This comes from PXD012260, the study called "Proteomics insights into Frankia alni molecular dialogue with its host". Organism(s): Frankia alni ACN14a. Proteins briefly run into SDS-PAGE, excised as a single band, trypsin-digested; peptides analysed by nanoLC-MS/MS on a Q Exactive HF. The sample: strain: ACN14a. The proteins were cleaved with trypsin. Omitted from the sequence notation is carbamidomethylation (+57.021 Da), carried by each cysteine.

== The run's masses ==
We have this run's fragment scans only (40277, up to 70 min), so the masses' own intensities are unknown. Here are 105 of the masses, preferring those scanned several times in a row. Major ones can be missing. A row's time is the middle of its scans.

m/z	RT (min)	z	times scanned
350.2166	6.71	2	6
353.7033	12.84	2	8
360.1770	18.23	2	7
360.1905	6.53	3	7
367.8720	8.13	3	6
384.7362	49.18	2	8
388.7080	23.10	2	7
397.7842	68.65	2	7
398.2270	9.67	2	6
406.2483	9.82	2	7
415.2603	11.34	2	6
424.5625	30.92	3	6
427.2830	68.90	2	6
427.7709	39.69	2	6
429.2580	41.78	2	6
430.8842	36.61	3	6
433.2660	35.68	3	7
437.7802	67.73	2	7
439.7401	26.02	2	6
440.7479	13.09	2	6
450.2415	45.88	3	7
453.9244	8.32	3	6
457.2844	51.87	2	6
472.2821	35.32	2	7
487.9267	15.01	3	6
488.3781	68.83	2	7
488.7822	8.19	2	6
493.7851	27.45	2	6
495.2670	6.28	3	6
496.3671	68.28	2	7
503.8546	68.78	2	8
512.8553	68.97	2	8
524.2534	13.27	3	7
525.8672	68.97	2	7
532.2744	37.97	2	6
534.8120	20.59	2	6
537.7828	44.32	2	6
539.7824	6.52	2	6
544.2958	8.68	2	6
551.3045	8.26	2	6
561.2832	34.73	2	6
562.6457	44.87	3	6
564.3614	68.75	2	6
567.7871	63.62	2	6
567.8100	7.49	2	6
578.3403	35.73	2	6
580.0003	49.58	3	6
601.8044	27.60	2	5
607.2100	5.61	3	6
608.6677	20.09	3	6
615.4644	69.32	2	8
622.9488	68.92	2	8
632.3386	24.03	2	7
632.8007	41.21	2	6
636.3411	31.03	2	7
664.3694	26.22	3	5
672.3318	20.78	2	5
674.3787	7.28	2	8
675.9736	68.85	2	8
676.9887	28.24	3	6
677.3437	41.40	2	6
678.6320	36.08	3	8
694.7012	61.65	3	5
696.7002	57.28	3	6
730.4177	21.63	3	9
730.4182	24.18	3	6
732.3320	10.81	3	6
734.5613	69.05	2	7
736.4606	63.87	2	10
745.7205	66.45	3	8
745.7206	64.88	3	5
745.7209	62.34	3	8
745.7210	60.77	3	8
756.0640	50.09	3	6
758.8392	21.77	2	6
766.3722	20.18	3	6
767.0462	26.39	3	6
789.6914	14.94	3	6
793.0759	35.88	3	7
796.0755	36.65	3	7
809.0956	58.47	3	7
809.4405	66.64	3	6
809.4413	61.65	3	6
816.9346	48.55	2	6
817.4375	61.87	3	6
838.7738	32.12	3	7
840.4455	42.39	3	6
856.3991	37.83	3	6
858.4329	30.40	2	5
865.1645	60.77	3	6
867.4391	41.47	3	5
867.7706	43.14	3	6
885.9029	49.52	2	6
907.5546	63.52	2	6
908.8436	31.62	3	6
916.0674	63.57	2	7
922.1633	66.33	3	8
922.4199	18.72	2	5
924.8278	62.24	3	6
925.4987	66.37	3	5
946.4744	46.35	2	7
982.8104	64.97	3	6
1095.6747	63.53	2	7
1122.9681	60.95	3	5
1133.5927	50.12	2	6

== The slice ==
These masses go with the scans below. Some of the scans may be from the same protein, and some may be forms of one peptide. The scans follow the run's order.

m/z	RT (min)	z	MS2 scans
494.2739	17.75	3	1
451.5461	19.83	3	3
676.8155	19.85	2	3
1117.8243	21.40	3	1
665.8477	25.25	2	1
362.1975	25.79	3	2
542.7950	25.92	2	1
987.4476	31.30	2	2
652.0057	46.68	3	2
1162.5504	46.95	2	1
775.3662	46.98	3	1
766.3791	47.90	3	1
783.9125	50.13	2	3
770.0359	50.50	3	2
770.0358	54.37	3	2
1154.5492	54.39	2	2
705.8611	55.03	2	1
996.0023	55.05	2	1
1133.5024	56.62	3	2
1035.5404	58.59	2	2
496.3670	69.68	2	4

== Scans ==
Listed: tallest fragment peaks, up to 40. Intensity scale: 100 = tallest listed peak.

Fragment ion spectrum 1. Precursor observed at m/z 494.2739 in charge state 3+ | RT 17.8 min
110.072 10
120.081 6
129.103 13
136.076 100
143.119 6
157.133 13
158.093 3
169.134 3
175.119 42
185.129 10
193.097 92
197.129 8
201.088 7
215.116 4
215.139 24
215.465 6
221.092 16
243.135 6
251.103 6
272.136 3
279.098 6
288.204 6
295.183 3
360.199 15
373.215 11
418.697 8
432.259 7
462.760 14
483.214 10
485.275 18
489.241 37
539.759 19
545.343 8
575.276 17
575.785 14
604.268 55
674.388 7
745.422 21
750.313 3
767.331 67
Likeliest peptide: unidentified

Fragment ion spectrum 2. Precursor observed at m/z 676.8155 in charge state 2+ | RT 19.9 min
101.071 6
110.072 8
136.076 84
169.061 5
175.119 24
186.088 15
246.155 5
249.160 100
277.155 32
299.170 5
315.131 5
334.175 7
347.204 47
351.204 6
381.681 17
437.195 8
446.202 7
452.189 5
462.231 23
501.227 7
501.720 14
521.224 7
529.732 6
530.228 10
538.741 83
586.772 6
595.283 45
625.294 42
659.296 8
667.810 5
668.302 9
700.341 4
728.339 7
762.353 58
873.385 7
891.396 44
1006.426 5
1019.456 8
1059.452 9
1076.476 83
Likeliest peptide: YLGQEHYDTAR 0.99
Protein: ATP synthase subunit beta (atpD, Q0RDB4)
Marked peaks:
  101.071 imm(Q)
  110.072 imm(H)
  136.076 imm(Y)
  175.119 y_1
  186.088 internal GQ
  246.155 y_2
  249.160 a_2
  277.155 b_2
  299.170 internal LGQ
  315.131 internal GQE
  334.175 b_3
  347.204 y_3
  381.681 y_6 2+
  437.195 b_7-H2O 2+
  446.202 b_7 2+
  452.189 internal GQEH
  462.231 b_4
  501.227 y_8-H2O 2+
  501.720 y_8-NH3 2+
  529.732 y_9-H2O 2+
  530.228 y_9-NH3 2+
  538.741 y_9 2+
  586.772 y_10-NH3 2+
  595.283 y_10 2+
  625.294 y_5
  667.810 precursor-H2O 2+
  668.302 precursor-NH3 2+
  700.341 a_6
  728.339 b_6
  762.353 y_6
  873.385 b_7-H2O
  891.396 b_7
  1006.426 b_8
  1019.456 y_8
  1059.452 y_9-NH3
  1076.476 y_9

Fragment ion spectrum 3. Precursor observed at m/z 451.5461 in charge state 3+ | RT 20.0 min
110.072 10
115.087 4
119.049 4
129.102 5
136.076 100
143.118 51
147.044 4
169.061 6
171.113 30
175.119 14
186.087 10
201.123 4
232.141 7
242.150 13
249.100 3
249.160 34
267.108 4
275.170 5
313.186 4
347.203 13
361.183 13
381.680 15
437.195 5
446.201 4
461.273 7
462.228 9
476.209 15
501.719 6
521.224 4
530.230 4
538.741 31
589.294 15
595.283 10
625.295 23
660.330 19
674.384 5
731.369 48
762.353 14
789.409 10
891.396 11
Same neutral mass as scan 2, at another charge and at about the same time. The peaks in common include that scan's b_7 2+, y_1, y_3, y_5, y_6, y_6 2+, y_9 2+ and y_10 2+.
Likeliest peptide: YLGQEHYDTAR 0.99
Protein: ATP synthase subunit beta (atpD, Q0RDB4)
Marked peaks:
  110.072 imm(H)
  136.076 imm(Y)
  143.118 internal LG-CO
  171.113 internal LG
  175.119 y_1
  186.087 internal GQ
  249.100 internal EH-H2O
  249.160 a_2
  267.108 internal EH
  347.203 y_3
  381.680 y_6 2+
  437.195 b_7-H2O 2+
  446.201 b_7 2+
  501.719 y_8-NH3 2+
  530.230 y_9-NH3 2+
  538.741 y_9 2+
  595.283 y_10 2+
  625.295 y_5
  762.353 y_6
  891.396 b_7

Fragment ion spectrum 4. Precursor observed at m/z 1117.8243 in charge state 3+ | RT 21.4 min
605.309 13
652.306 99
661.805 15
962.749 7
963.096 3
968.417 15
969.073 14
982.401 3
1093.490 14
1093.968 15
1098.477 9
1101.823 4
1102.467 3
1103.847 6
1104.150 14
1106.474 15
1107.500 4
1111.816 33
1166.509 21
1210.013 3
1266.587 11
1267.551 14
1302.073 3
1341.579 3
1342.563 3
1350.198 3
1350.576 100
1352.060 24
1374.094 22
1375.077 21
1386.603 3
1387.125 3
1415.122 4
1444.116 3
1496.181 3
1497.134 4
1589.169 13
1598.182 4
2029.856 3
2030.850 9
Likeliest peptide: GYVERPSGSGGSGSGGSGSGYGERPSSGADAGYGER 0.60 / something else 0.40
Protein: Uncharacterized protein (FRAAL1024, Q0RRX6), if the peptide is right
Marked peaks:
  605.309 b_5
  652.306 y_6
  661.805 y_13 2+
  1093.490 b_24 2+
  1111.816 precursor-H2O 3+
  1166.509 y_12
  1210.013 y_27 2+
  1341.579 b_30-H2O 2+
  1350.576 b_30 2+
  1374.094 y_31 2+
  1589.169 b_35 2+
  2029.856 b_23

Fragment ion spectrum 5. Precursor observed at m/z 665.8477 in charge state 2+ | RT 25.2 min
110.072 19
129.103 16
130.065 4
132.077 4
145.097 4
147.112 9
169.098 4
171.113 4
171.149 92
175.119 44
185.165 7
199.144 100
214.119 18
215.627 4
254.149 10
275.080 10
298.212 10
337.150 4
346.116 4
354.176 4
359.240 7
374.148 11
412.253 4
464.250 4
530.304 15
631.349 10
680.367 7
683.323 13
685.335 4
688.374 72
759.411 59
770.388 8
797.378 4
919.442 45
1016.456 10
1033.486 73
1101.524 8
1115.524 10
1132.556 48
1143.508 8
Likeliest peptide: VVVNCAGTGNAIR 0.99
Protein: 3-hydroxyacyl-CoA dehydrogenase (fadB, Q0RL47)
Marked peaks:
  171.149 a_2
  175.119 y_1
  199.144 b_2
  214.119 internal VN
  275.080 internal NC
  298.212 b_3
  346.116 internal NCA
  359.240 y_3
  374.148 internal VNC
  412.253 b_4
  530.304 y_5
  631.349 y_6
  683.323 b_7-NH3
  688.374 y_7
  759.411 y_8
  919.442 y_9
  1016.456 y_10-NH3
  1033.486 y_10
  1115.524 y_11-NH3
  1132.556 y_11

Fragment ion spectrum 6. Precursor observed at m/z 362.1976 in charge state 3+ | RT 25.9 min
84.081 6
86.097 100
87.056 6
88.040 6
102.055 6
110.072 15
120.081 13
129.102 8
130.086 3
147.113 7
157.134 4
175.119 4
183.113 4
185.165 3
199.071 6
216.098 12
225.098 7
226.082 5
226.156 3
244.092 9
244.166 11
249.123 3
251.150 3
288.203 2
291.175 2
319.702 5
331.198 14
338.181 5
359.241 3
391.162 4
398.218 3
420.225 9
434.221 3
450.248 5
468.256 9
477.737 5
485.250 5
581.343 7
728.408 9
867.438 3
Likeliest peptide: INEFLHSPK 0.99
Protein: Uncharacterized protein (FRAAL1024, Q0RRX6)
Marked peaks:
  84.081 imm(K-NH3)
  86.097 imm(L/I)
  87.056 imm(N)
  102.055 imm(E)
  110.072 imm(H)
  120.081 imm(F)
  129.102 y_1-H2O
  130.086 y_1-NH3
  147.113 y_1
  216.098 internal NE-CO
  225.098 internal HS
  226.082 internal NE-H2O
  226.156 y_2-H2O
  244.092 internal NE
  244.166 y_2
  251.150 internal LH
  291.175 y_5 2+
  331.198 y_3
  338.181 internal LHS
  391.162 internal NEF
  398.218 internal FLH
  420.225 y_7-H2O 2+
  450.248 y_4-H2O
  468.256 y_4
  477.737 y_8-NH3 2+
  485.250 internal FLHS
  581.343 y_5
  728.408 y_6

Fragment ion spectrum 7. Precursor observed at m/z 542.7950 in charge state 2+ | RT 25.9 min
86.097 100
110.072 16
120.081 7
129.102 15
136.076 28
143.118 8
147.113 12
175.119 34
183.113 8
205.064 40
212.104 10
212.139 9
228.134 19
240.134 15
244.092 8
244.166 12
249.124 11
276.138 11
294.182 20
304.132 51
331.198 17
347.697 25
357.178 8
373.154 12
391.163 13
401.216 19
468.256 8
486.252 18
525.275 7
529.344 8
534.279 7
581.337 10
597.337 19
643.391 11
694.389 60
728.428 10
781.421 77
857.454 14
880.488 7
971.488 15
The same neutral mass as scan 6, at another charge and at about the same time. Recurring here: that scan's y_1, y_2, y_3, y_4 and y_5.
Likeliest peptide: INEFLHSPK 0.99
Protein: Uncharacterized protein (FRAAL1024, Q0RRX6)
Marked peaks:
  86.097 imm(L/I)
  110.072 imm(H)
  120.081 imm(F)
  129.102 y_1-H2O
  147.113 y_1
  228.134 b_2
  244.166 y_2
  331.198 y_3
  357.178 b_3
  468.256 y_4
  486.252 y_8 2+
  534.279 precursor-NH3 2+
  581.337 y_5
  857.454 y_7
  971.488 y_8
Further peaks fit a co-eluting peptide: M[+15.9949]GVSPPVPER/2 at m/z 542.77, with y_1 175.119, b_2 205.064, b_3 304.132, b_4 391.163, y_3 401.216, y_5 597.337, y_6 694.389, y_7 781.421, y_8 880.488

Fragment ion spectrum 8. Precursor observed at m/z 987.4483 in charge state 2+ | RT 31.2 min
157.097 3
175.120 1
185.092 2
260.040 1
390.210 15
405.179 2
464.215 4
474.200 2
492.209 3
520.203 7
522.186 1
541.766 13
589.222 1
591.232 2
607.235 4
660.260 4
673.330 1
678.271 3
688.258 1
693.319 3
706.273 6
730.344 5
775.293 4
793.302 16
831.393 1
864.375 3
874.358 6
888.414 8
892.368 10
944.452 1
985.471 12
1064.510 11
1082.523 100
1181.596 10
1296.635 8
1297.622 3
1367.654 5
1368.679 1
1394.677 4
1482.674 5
Likeliest peptide: SPSGYDADVPPGTGPADTGGR 0.99
Protein: Uncharacterized protein (FRAAL1024, Q0RRX6)
Marked peaks:
  157.097 a_2
  175.120 y_1
  185.092 b_2
  390.210 y_4
  405.179 internal PSGY
  464.215 a_5
  474.200 b_5-H2O
  492.209 b_5
  520.203 internal PSGYD
  541.766 y_12 2+
  589.222 b_6-H2O
  607.235 b_6
  660.260 b_7-H2O
  673.330 y_7
  678.271 b_7
  730.344 y_8
  775.293 b_8-H2O
  793.302 b_8
  831.393 y_9
  864.375 a_9
  874.358 b_9-H2O
  888.414 y_10
  892.368 b_9
  985.471 y_11
  1064.510 y_12-H2O
  1082.523 y_12
  1181.596 y_13
  1296.635 y_14
  1367.654 y_15
  1482.674 y_16

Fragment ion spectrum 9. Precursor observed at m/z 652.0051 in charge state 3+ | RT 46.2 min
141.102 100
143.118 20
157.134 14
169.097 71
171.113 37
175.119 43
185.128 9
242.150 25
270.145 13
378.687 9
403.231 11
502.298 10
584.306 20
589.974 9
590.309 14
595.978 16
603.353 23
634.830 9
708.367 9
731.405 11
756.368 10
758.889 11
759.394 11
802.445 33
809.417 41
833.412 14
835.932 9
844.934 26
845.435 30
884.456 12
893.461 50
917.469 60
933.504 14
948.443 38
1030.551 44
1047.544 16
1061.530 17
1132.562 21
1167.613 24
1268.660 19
Likeliest peptide: PAPATTFTHLDAQTVLDR 0.99
Protein: ATP synthase subunit beta (atpD, Q0RDB4)
Marked peaks:
  141.102 a_2
  169.097 b_2
  175.119 y_1
  270.145 internal PAT
  403.231 y_3
  502.298 y_4
  584.306 y_10 2+
  595.978 y_16 3+
  603.353 y_5
  634.830 y_11 2+
  708.367 y_12 2+
  731.405 y_6
  758.889 y_13 2+
  759.394 y_13 2+ isotope
  802.445 y_7
  809.417 y_14 2+
  835.932 y_15-H2O 2+
  844.934 y_15 2+
  845.435 y_15 2+ isotope
  884.456 y_16-H2O 2+
  893.461 y_16 2+
  917.469 y_8
  1030.551 y_9
  1167.613 y_10
  1268.660 y_11

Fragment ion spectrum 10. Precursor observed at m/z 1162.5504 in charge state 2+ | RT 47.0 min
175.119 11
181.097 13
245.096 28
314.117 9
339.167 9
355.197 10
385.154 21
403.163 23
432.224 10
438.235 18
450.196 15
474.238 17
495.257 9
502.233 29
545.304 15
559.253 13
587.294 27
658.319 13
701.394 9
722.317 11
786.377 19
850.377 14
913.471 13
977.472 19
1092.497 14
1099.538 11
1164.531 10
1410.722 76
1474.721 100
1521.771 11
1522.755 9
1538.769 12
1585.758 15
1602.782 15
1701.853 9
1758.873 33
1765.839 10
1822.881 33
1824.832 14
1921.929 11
Likeliest peptide: M[+15.9949]PSAVGYQPTLADEM[+15.9949]GVLQER 0.99
Protein: ATP synthase subunit beta (atpD, Q0RDB4)
Marked peaks:
  175.119 y_1
  181.097 b_2-CH4SO
  245.096 b_2
  314.117 b_3-H2O
  339.167 b_4-CH4SO
  355.197 internal PSAV
  385.154 b_4-H2O
  403.163 b_4
  432.224 y_3
  438.235 b_5-CH4SO
  474.238 a_5
  495.257 b_6-CH4SO
  502.233 b_5
  545.304 y_4
  559.253 b_6
  658.319 b_7-CH4SO
  701.394 y_6
  722.317 b_7
  786.377 b_8-CH4SO
  850.377 b_8
  913.471 y_8-CH4SO
  977.472 y_8
  1092.497 y_9
  1099.538 y_10-CH4SO
  1410.722 y_13-CH4SO
  1474.721 y_13
  1585.758 y_14-NH3
  1602.782 y_14
  1701.853 y_15-CH4SO
  1758.873 y_16-CH4SO
  1765.839 y_15
  1822.881 y_16
  1921.929 y_17

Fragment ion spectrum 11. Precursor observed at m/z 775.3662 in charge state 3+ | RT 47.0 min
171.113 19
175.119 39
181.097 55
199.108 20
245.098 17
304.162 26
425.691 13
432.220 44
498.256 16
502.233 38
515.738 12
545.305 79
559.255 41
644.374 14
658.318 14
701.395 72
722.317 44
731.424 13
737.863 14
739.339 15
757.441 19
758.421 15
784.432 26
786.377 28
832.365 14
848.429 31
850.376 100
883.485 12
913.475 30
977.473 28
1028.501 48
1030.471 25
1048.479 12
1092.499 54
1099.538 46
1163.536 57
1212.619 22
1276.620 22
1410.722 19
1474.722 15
Same neutral mass as scan 10, in a different charge state and at about the same time. The peaks in common include that scan's b_8, y_1, y_3, y_4, y_6, y_8, y_9 and y_13.
Likeliest peptide: M[+15.9949]PSAVGYQPTLADEM[+15.9949]GVLQER 0.98
Protein: ATP synthase subunit beta (atpD, Q0RDB4)
Marked peaks:
  171.113 internal AV
  175.119 y_1
  181.097 b_2-CH4SO
  199.108 internal PT
  245.098 b_2
  304.162 y_2
  432.220 y_3
  498.256 internal PTLAD
  502.233 b_5
  545.305 y_4
  559.255 b_6
  644.374 y_5
  658.318 b_7-CH4SO
  701.395 y_6
  722.317 b_7
  737.863 y_13 2+
  784.432 y_7-CH4SO
  786.377 b_8-CH4SO
  832.365 b_8-H2O
  848.429 y_7
  850.376 b_8
  913.475 y_8-CH4SO
  977.473 y_8
  1028.501 y_9-CH4SO
  1030.471 b_10-H2O
  1048.479 b_10
  1092.499 y_9
  1099.538 y_10-CH4SO
  1163.536 y_10
  1212.619 y_11-CH4SO
  1276.620 y_11
  1410.722 y_13-CH4SO
  1474.722 y_13

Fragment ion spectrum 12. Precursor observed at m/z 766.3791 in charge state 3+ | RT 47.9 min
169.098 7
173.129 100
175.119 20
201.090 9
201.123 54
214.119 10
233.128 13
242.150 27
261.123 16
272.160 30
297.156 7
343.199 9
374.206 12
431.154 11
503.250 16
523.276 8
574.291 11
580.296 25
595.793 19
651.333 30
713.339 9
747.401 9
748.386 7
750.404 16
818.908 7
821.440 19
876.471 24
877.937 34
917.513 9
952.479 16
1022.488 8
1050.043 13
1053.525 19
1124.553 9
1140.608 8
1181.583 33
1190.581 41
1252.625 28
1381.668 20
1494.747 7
Likeliest peptide: TVAAAEPYLEAGATMAVAGPNHR 0.90
Protein: Luciferase-like domain-containing protein (FRAAL3058, Q0RLA3)
Marked peaks:
  173.129 a_2
  175.119 y_1
  201.123 b_2
  214.119 internal AAA
  233.128 internal PY-CO
  242.150 internal VAA
  261.123 internal PY
  272.160 b_3
  343.199 b_4
  374.206 internal PYL
  503.250 internal EPYL
  523.276 y_4
  574.291 internal PYLEA
  580.296 y_5
  651.333 y_6
  750.404 y_7
  821.440 y_8
  877.937 y_17 2+
  952.479 y_9
  1053.525 y_10
  1181.583 y_12
  1252.625 y_13
  1381.668 y_14
  1494.747 y_15

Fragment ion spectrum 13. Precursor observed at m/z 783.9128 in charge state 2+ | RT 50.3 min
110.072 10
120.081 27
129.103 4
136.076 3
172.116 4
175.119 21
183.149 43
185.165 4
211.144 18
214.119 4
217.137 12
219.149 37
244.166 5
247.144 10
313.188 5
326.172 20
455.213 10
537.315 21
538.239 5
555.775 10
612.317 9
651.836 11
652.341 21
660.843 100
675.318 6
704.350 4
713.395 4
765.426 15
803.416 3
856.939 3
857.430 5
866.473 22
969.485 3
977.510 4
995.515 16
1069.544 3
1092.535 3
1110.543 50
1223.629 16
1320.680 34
Likeliest peptide: FVPLDETIDSFKR 0.99
Protein: ATP synthase subunit beta (atpD, Q0RDB4)
Marked peaks:
  120.081 imm(F)
  175.119 y_1
  183.149 internal PL-CO
  211.144 internal PL
  219.149 a_2
  247.144 b_2
  326.172 internal PLD
  455.213 internal PLDE
  537.315 y_4
  555.775 y_9 2+
  612.317 y_10 2+
  651.836 y_11-H2O 2+
  652.341 y_5
  660.843 y_11 2+
  765.426 y_6
  866.473 y_7
  977.510 y_8-H2O
  995.515 y_8
  1092.535 y_9-H2O
  1110.543 y_9
  1223.629 y_10
  1320.680 y_11

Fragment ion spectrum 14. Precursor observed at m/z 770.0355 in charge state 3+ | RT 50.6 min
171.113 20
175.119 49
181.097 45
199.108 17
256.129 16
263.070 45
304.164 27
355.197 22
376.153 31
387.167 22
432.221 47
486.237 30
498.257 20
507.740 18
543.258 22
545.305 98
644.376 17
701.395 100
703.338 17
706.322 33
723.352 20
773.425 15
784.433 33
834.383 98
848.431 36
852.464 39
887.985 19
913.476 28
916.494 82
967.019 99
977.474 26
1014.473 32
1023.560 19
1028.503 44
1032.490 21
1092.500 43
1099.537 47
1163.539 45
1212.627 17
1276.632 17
Relative to scan 11, the neutral mass is about 15.99 Da lighter. Recurring here: that scan's y_4, y_5, y_6, y_7, y_8, y_9, y_10 and y_11. Shifted by that mass: scan 11's b_5 to 486.237, b_6 to 543.258, b_7 to 706.322, b_8 to 834.383, b_10 to 1032.490.
Likeliest peptide: MPSAVGYQPTLADEM[+15.9949]GVLQER 0.99
Protein: ATP synthase subunit beta (atpD, Q0RDB4)
Marked peaks:
  171.113 internal AV
  175.119 y_1
  181.097 internal PT-H2O
  199.108 internal PT
  256.129 internal PSA
  304.164 y_2
  355.197 internal PSAV
  387.167 b_4
  432.221 y_3
  486.237 b_5
  498.257 internal PTLAD
  543.258 b_6
  545.305 y_4
  644.376 y_5
  701.395 y_6
  706.322 b_7
  784.433 y_7-CH4SO
  834.383 b_8
  848.431 y_7
  913.476 y_8-CH4SO
  977.474 y_8
  1014.473 b_10-H2O
  1028.503 y_9-CH4SO
  1032.490 b_10
  1092.500 y_9
  1099.537 y_10-CH4SO
  1163.539 y_10
  1212.627 y_11-CH4SO
  1276.632 y_11

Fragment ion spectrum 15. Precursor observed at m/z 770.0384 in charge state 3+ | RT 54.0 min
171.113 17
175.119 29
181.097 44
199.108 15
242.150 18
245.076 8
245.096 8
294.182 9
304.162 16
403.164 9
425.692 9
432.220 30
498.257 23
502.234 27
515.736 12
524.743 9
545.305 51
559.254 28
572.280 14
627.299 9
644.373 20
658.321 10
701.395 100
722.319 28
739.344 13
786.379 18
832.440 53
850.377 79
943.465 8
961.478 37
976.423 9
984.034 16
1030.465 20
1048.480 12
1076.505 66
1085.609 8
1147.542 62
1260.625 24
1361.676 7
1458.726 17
Same precursor as scan 14, but 3 min later. A modification may sit on another residue here, which would move the fragments between the two sites. Shared peaks include that scan's y_1, y_2, y_3, y_4, y_5 and y_6.
Likeliest peptide: M[+15.9949]PSAVGYQPTLADEMGVLQER 0.99
Protein: ATP synthase subunit beta (atpD, Q0RDB4)
Marked peaks:
  171.113 internal AV
  175.119 y_1
  181.097 b_2-CH4SO
  199.108 internal PT
  242.150 internal LQ
  245.076 internal DE
  245.096 b_2
  304.162 y_2
  403.164 b_4
  432.220 y_3
  498.257 internal PTLAD
  502.234 b_5
  545.305 y_4
  559.254 b_6
  627.299 internal PTLADE
  644.373 y_5
  658.321 b_7-CH4SO
  701.395 y_6
  722.319 b_7
  786.379 b_8-CH4SO
  832.440 y_7
  850.377 b_8
  943.465 y_8-H2O
  961.478 y_8
  1030.465 b_10-H2O
  1048.480 b_10
  1076.505 y_9
  1147.542 y_10
  1260.625 y_11
  1361.676 y_12
  1458.726 y_13

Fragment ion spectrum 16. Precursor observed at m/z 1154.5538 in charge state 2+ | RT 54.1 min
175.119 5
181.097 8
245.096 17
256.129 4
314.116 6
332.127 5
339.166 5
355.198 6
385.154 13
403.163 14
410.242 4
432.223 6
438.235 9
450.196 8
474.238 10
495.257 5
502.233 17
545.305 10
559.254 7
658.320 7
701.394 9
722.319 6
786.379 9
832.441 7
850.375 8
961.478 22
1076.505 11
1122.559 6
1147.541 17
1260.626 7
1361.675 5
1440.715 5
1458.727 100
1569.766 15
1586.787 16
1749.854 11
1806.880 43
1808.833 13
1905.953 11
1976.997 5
The same neutral mass as scan 15, at another charge and at about the same time. The peaks in common include scan 15's y_6, y_7, y_8, y_9, y_10, y_11, y_12 and y_13.
Likeliest peptide: M[+15.9949]PSAVGYQPTLADEMGVLQER 0.99
Protein: ATP synthase subunit beta (atpD, Q0RDB4)
Marked peaks:
  175.119 y_1
  181.097 b_2-CH4SO
  245.096 b_2
  256.129 internal PSA
  314.116 b_3-H2O
  332.127 b_3
  339.166 b_4-CH4SO
  355.198 internal PSAV
  385.154 b_4-H2O
  403.163 b_4
  432.223 y_3
  438.235 b_5-CH4SO
  474.238 a_5
  495.257 b_6-CH4SO
  502.233 b_5
  545.305 y_4
  559.254 b_6
  658.320 b_7-CH4SO
  701.394 y_6
  722.319 b_7
  786.379 b_8-CH4SO
  832.441 y_7
  850.375 b_8
  961.478 y_8
  1076.505 y_9
  1122.559 precursor-CH4SO 2+
  1147.541 y_10
  1260.626 y_11
  1361.675 y_12
  1440.715 y_13-H2O
  1458.727 y_13
  1569.766 y_14-NH3
  1586.787 y_14
  1749.854 y_15
  1806.880 y_16
  1905.953 y_17

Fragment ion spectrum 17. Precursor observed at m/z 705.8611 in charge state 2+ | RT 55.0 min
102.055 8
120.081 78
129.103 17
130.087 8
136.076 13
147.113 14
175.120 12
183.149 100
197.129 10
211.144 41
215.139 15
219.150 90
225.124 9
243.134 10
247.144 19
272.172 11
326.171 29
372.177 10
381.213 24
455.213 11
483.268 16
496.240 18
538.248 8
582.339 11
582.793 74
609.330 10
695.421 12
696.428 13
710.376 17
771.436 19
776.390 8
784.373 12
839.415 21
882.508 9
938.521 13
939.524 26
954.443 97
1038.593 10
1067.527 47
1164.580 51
Compared with scan 13, this peptide measures about 156.10 Da lighter. Recurring here: scan 13's b_2. Shifted by that mass: that scan's y_4 to 381.213 (y_3 here), y_5 to 496.240 (y_4 here), y_6 to 609.330 (y_5 here), y_7 to 710.376 (y_6 here), y_8 to 839.415 (y_7 here).
Likeliest peptide: FVPLDETIDSFK 0.99
Protein: ATP synthase subunit beta (atpD, Q0RDB4)
Marked peaks:
  102.055 imm(E)
  120.081 imm(F)
  129.103 y_1-H2O
  130.087 y_1-NH3
  147.113 y_1
  183.149 internal PL-CO
  197.129 internal VP
  211.144 internal PL
  215.139 internal TI
  219.150 a_2
  247.144 b_2
  326.171 internal PLD
  381.213 y_3
  455.213 internal PLDE
  496.240 y_4
  582.793 y_10 2+
  609.330 y_5
  710.376 y_6
  839.415 y_7
  954.443 y_8
  1067.527 y_9
  1164.580 y_10

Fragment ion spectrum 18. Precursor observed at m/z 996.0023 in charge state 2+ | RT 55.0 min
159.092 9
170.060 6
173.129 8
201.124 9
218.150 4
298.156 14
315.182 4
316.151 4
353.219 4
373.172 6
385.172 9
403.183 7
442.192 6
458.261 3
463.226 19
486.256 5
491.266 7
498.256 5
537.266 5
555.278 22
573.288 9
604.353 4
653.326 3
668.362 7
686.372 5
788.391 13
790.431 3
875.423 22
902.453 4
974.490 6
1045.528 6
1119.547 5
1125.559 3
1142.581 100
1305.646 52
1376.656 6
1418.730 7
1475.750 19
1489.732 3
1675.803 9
Likeliest peptide: SISDLGIYPAVSPLDSNSR 0.90
Protein: ATP synthase subunit beta (atpD, Q0RDB4)
Marked peaks:
  173.129 a_2
  201.124 b_2
  316.151 internal ISD
  373.172 internal SDLG
  385.172 b_4-H2O
  403.183 b_4
  463.226 y_4
  498.256 b_5-H2O
  555.278 b_6-H2O
  573.288 b_6
  653.326 y_12 2+
  668.362 b_7-H2O
  686.372 b_7
  788.391 y_7
  875.423 y_8
  974.490 y_9
  1045.528 y_10
  1125.559 y_11-NH3
  1142.581 y_11
  1305.646 y_12
  1418.730 y_13
  1475.750 y_14

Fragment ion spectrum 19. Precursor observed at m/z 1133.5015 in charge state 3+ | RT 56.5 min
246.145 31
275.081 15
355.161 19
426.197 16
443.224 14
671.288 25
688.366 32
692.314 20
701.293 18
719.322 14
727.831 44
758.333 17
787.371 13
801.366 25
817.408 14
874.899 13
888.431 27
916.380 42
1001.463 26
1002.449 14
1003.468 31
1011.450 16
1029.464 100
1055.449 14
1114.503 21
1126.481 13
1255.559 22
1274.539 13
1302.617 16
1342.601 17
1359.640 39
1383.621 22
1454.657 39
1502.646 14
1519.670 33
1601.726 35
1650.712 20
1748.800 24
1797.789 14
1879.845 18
Likeliest peptide: LSQGDYDHLPEQAFFMCGGIEDAEKNAENL 0.99
Protein: ATP synthase subunit beta (atpD, Q0RDB4)
Marked peaks:
  246.145 y_2
  275.081 internal CGG
  355.161 internal PEQ
  426.197 internal PEQA
  443.224 internal AEKN
  688.366 y_6
  692.314 b_12 2+
  719.322 b_13-NH3 2+
  727.831 b_13 2+
  801.366 b_14 2+
  817.408 y_7
  874.899 b_15 2+
  916.380 b_8
  1001.463 a_9
  1003.468 y_9
  1011.450 b_9-H2O
  1029.464 b_9
  1114.503 y_10-H2O
  1255.559 b_11
  1302.617 y_12
  1359.640 y_13
  1383.621 b_12
  1454.657 b_13
  1502.646 y_14-NH3
  1519.670 y_14
  1601.726 b_14
  1650.712 y_15
  1748.800 b_15
  1797.789 y_16
  1879.845 b_16

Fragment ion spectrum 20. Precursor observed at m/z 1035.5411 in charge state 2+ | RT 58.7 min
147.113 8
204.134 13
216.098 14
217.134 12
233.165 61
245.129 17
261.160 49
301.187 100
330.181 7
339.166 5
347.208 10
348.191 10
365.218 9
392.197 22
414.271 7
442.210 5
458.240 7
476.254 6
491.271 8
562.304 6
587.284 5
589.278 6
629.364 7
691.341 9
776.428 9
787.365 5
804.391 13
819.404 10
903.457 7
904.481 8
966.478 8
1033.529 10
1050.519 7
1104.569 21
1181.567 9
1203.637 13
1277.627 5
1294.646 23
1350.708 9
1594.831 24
Likeliest peptide: FLSQPFFVAEQFTNIPGK 0.99
Protein: ATP synthase subunit beta (atpD, Q0RDB4)
Marked peaks:
  147.113 y_1
  204.134 y_2
  216.098 internal SQ
  217.134 internal PF-CO
  233.165 a_2
  245.129 internal PF
  261.160 b_2
  301.187 y_3
  330.181 b_3-H2O
  348.191 b_3
  392.197 internal PFF
  414.271 y_4
  458.240 b_4-H2O
  476.254 b_4
  562.304 internal PFFVA
  629.364 y_6
  691.341 internal PFFVAE
  776.428 y_7
  904.481 y_8
  1033.529 y_9
  1104.569 y_10
  1203.637 y_11
  1277.627 b_11-NH3
  1294.646 b_11
  1350.708 y_12
  1594.831 y_14

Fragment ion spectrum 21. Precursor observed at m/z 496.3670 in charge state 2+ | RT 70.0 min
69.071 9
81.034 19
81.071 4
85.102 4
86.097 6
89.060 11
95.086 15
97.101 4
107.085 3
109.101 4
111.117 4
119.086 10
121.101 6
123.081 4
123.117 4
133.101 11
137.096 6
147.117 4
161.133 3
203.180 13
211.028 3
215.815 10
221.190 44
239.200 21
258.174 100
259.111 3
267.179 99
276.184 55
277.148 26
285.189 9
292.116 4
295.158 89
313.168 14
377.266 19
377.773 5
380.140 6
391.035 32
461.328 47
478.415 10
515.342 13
Likeliest peptide: unknown

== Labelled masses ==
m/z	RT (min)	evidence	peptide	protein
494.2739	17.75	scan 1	no label	-
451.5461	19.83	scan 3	YLGQEHYDTAR	atpD
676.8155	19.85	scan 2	YLGQEHYDTAR	atpD
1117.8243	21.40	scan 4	GYVERPSGSGGSGSGGSGSGYGERPSSGADAGYGER (uncertain)	Uncharacterized protein (Q0RRX6), if the peptide is right
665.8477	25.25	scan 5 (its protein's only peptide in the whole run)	VVVNCAGTGNAIR	fadB (rests on one peptide)
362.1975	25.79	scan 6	INEFLHSPK	Uncharacterized protein (Q0RRX6)
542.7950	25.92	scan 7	INEFLHSPK	Uncharacterized protein (Q0RRX6)
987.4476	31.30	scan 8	SPSGYDADVPPGTGPADTGGR	Uncharacterized protein (Q0RRX6)
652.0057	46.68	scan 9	PAPATTFTHLDAQTVLDR	atpD
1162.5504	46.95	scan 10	M[+15.9949]PSAVGYQPTLADEM[+15.9949]GVLQER	atpD
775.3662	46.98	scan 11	M[+15.9949]PSAVGYQPTLADEM[+15.9949]GVLQER	atpD
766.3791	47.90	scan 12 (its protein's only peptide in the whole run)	TVAAAEPYLEAGATMAVAGPNHR	Luciferase-like domain-containing protein (Q0RLA3) (rests on one peptide)
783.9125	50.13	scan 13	FVPLDETIDSFKR	atpD
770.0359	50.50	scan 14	MPSAVGYQPTLADEM[+15.9949]GVLQER	atpD
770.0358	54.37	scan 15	M[+15.9949]PSAVGYQPTLADEMGVLQER	atpD
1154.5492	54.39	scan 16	M[+15.9949]PSAVGYQPTLADEMGVLQER	atpD
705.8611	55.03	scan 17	FVPLDETIDSFK	atpD
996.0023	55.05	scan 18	SISDLGIYPAVSPLDSNSR	atpD
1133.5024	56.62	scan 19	LSQGDYDHLPEQAFFMCGGIEDAEKNAENL	atpD
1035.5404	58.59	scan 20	FLSQPFFVAEQFTNIPGK	atpD
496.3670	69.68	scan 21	no label	-

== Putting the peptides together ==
- Scans 2, 3, 9, 10, 11, 13, 14, 15, 16, 17, 18, 19 and 20: 8 peptides of ATP synthase subunit beta (atpD, Q0RDB4). These scans cover residues 281-301, 326-362, 368-378 and 419-479 of its 479 residues.
- Scans 6, 7 and 8: 2 peptides of Uncharacterized protein (FRAAL1024, Q0RRX6). These scans cover residues 8-16 and 119-139 of its 142 residues. Scan 4 may belong here too.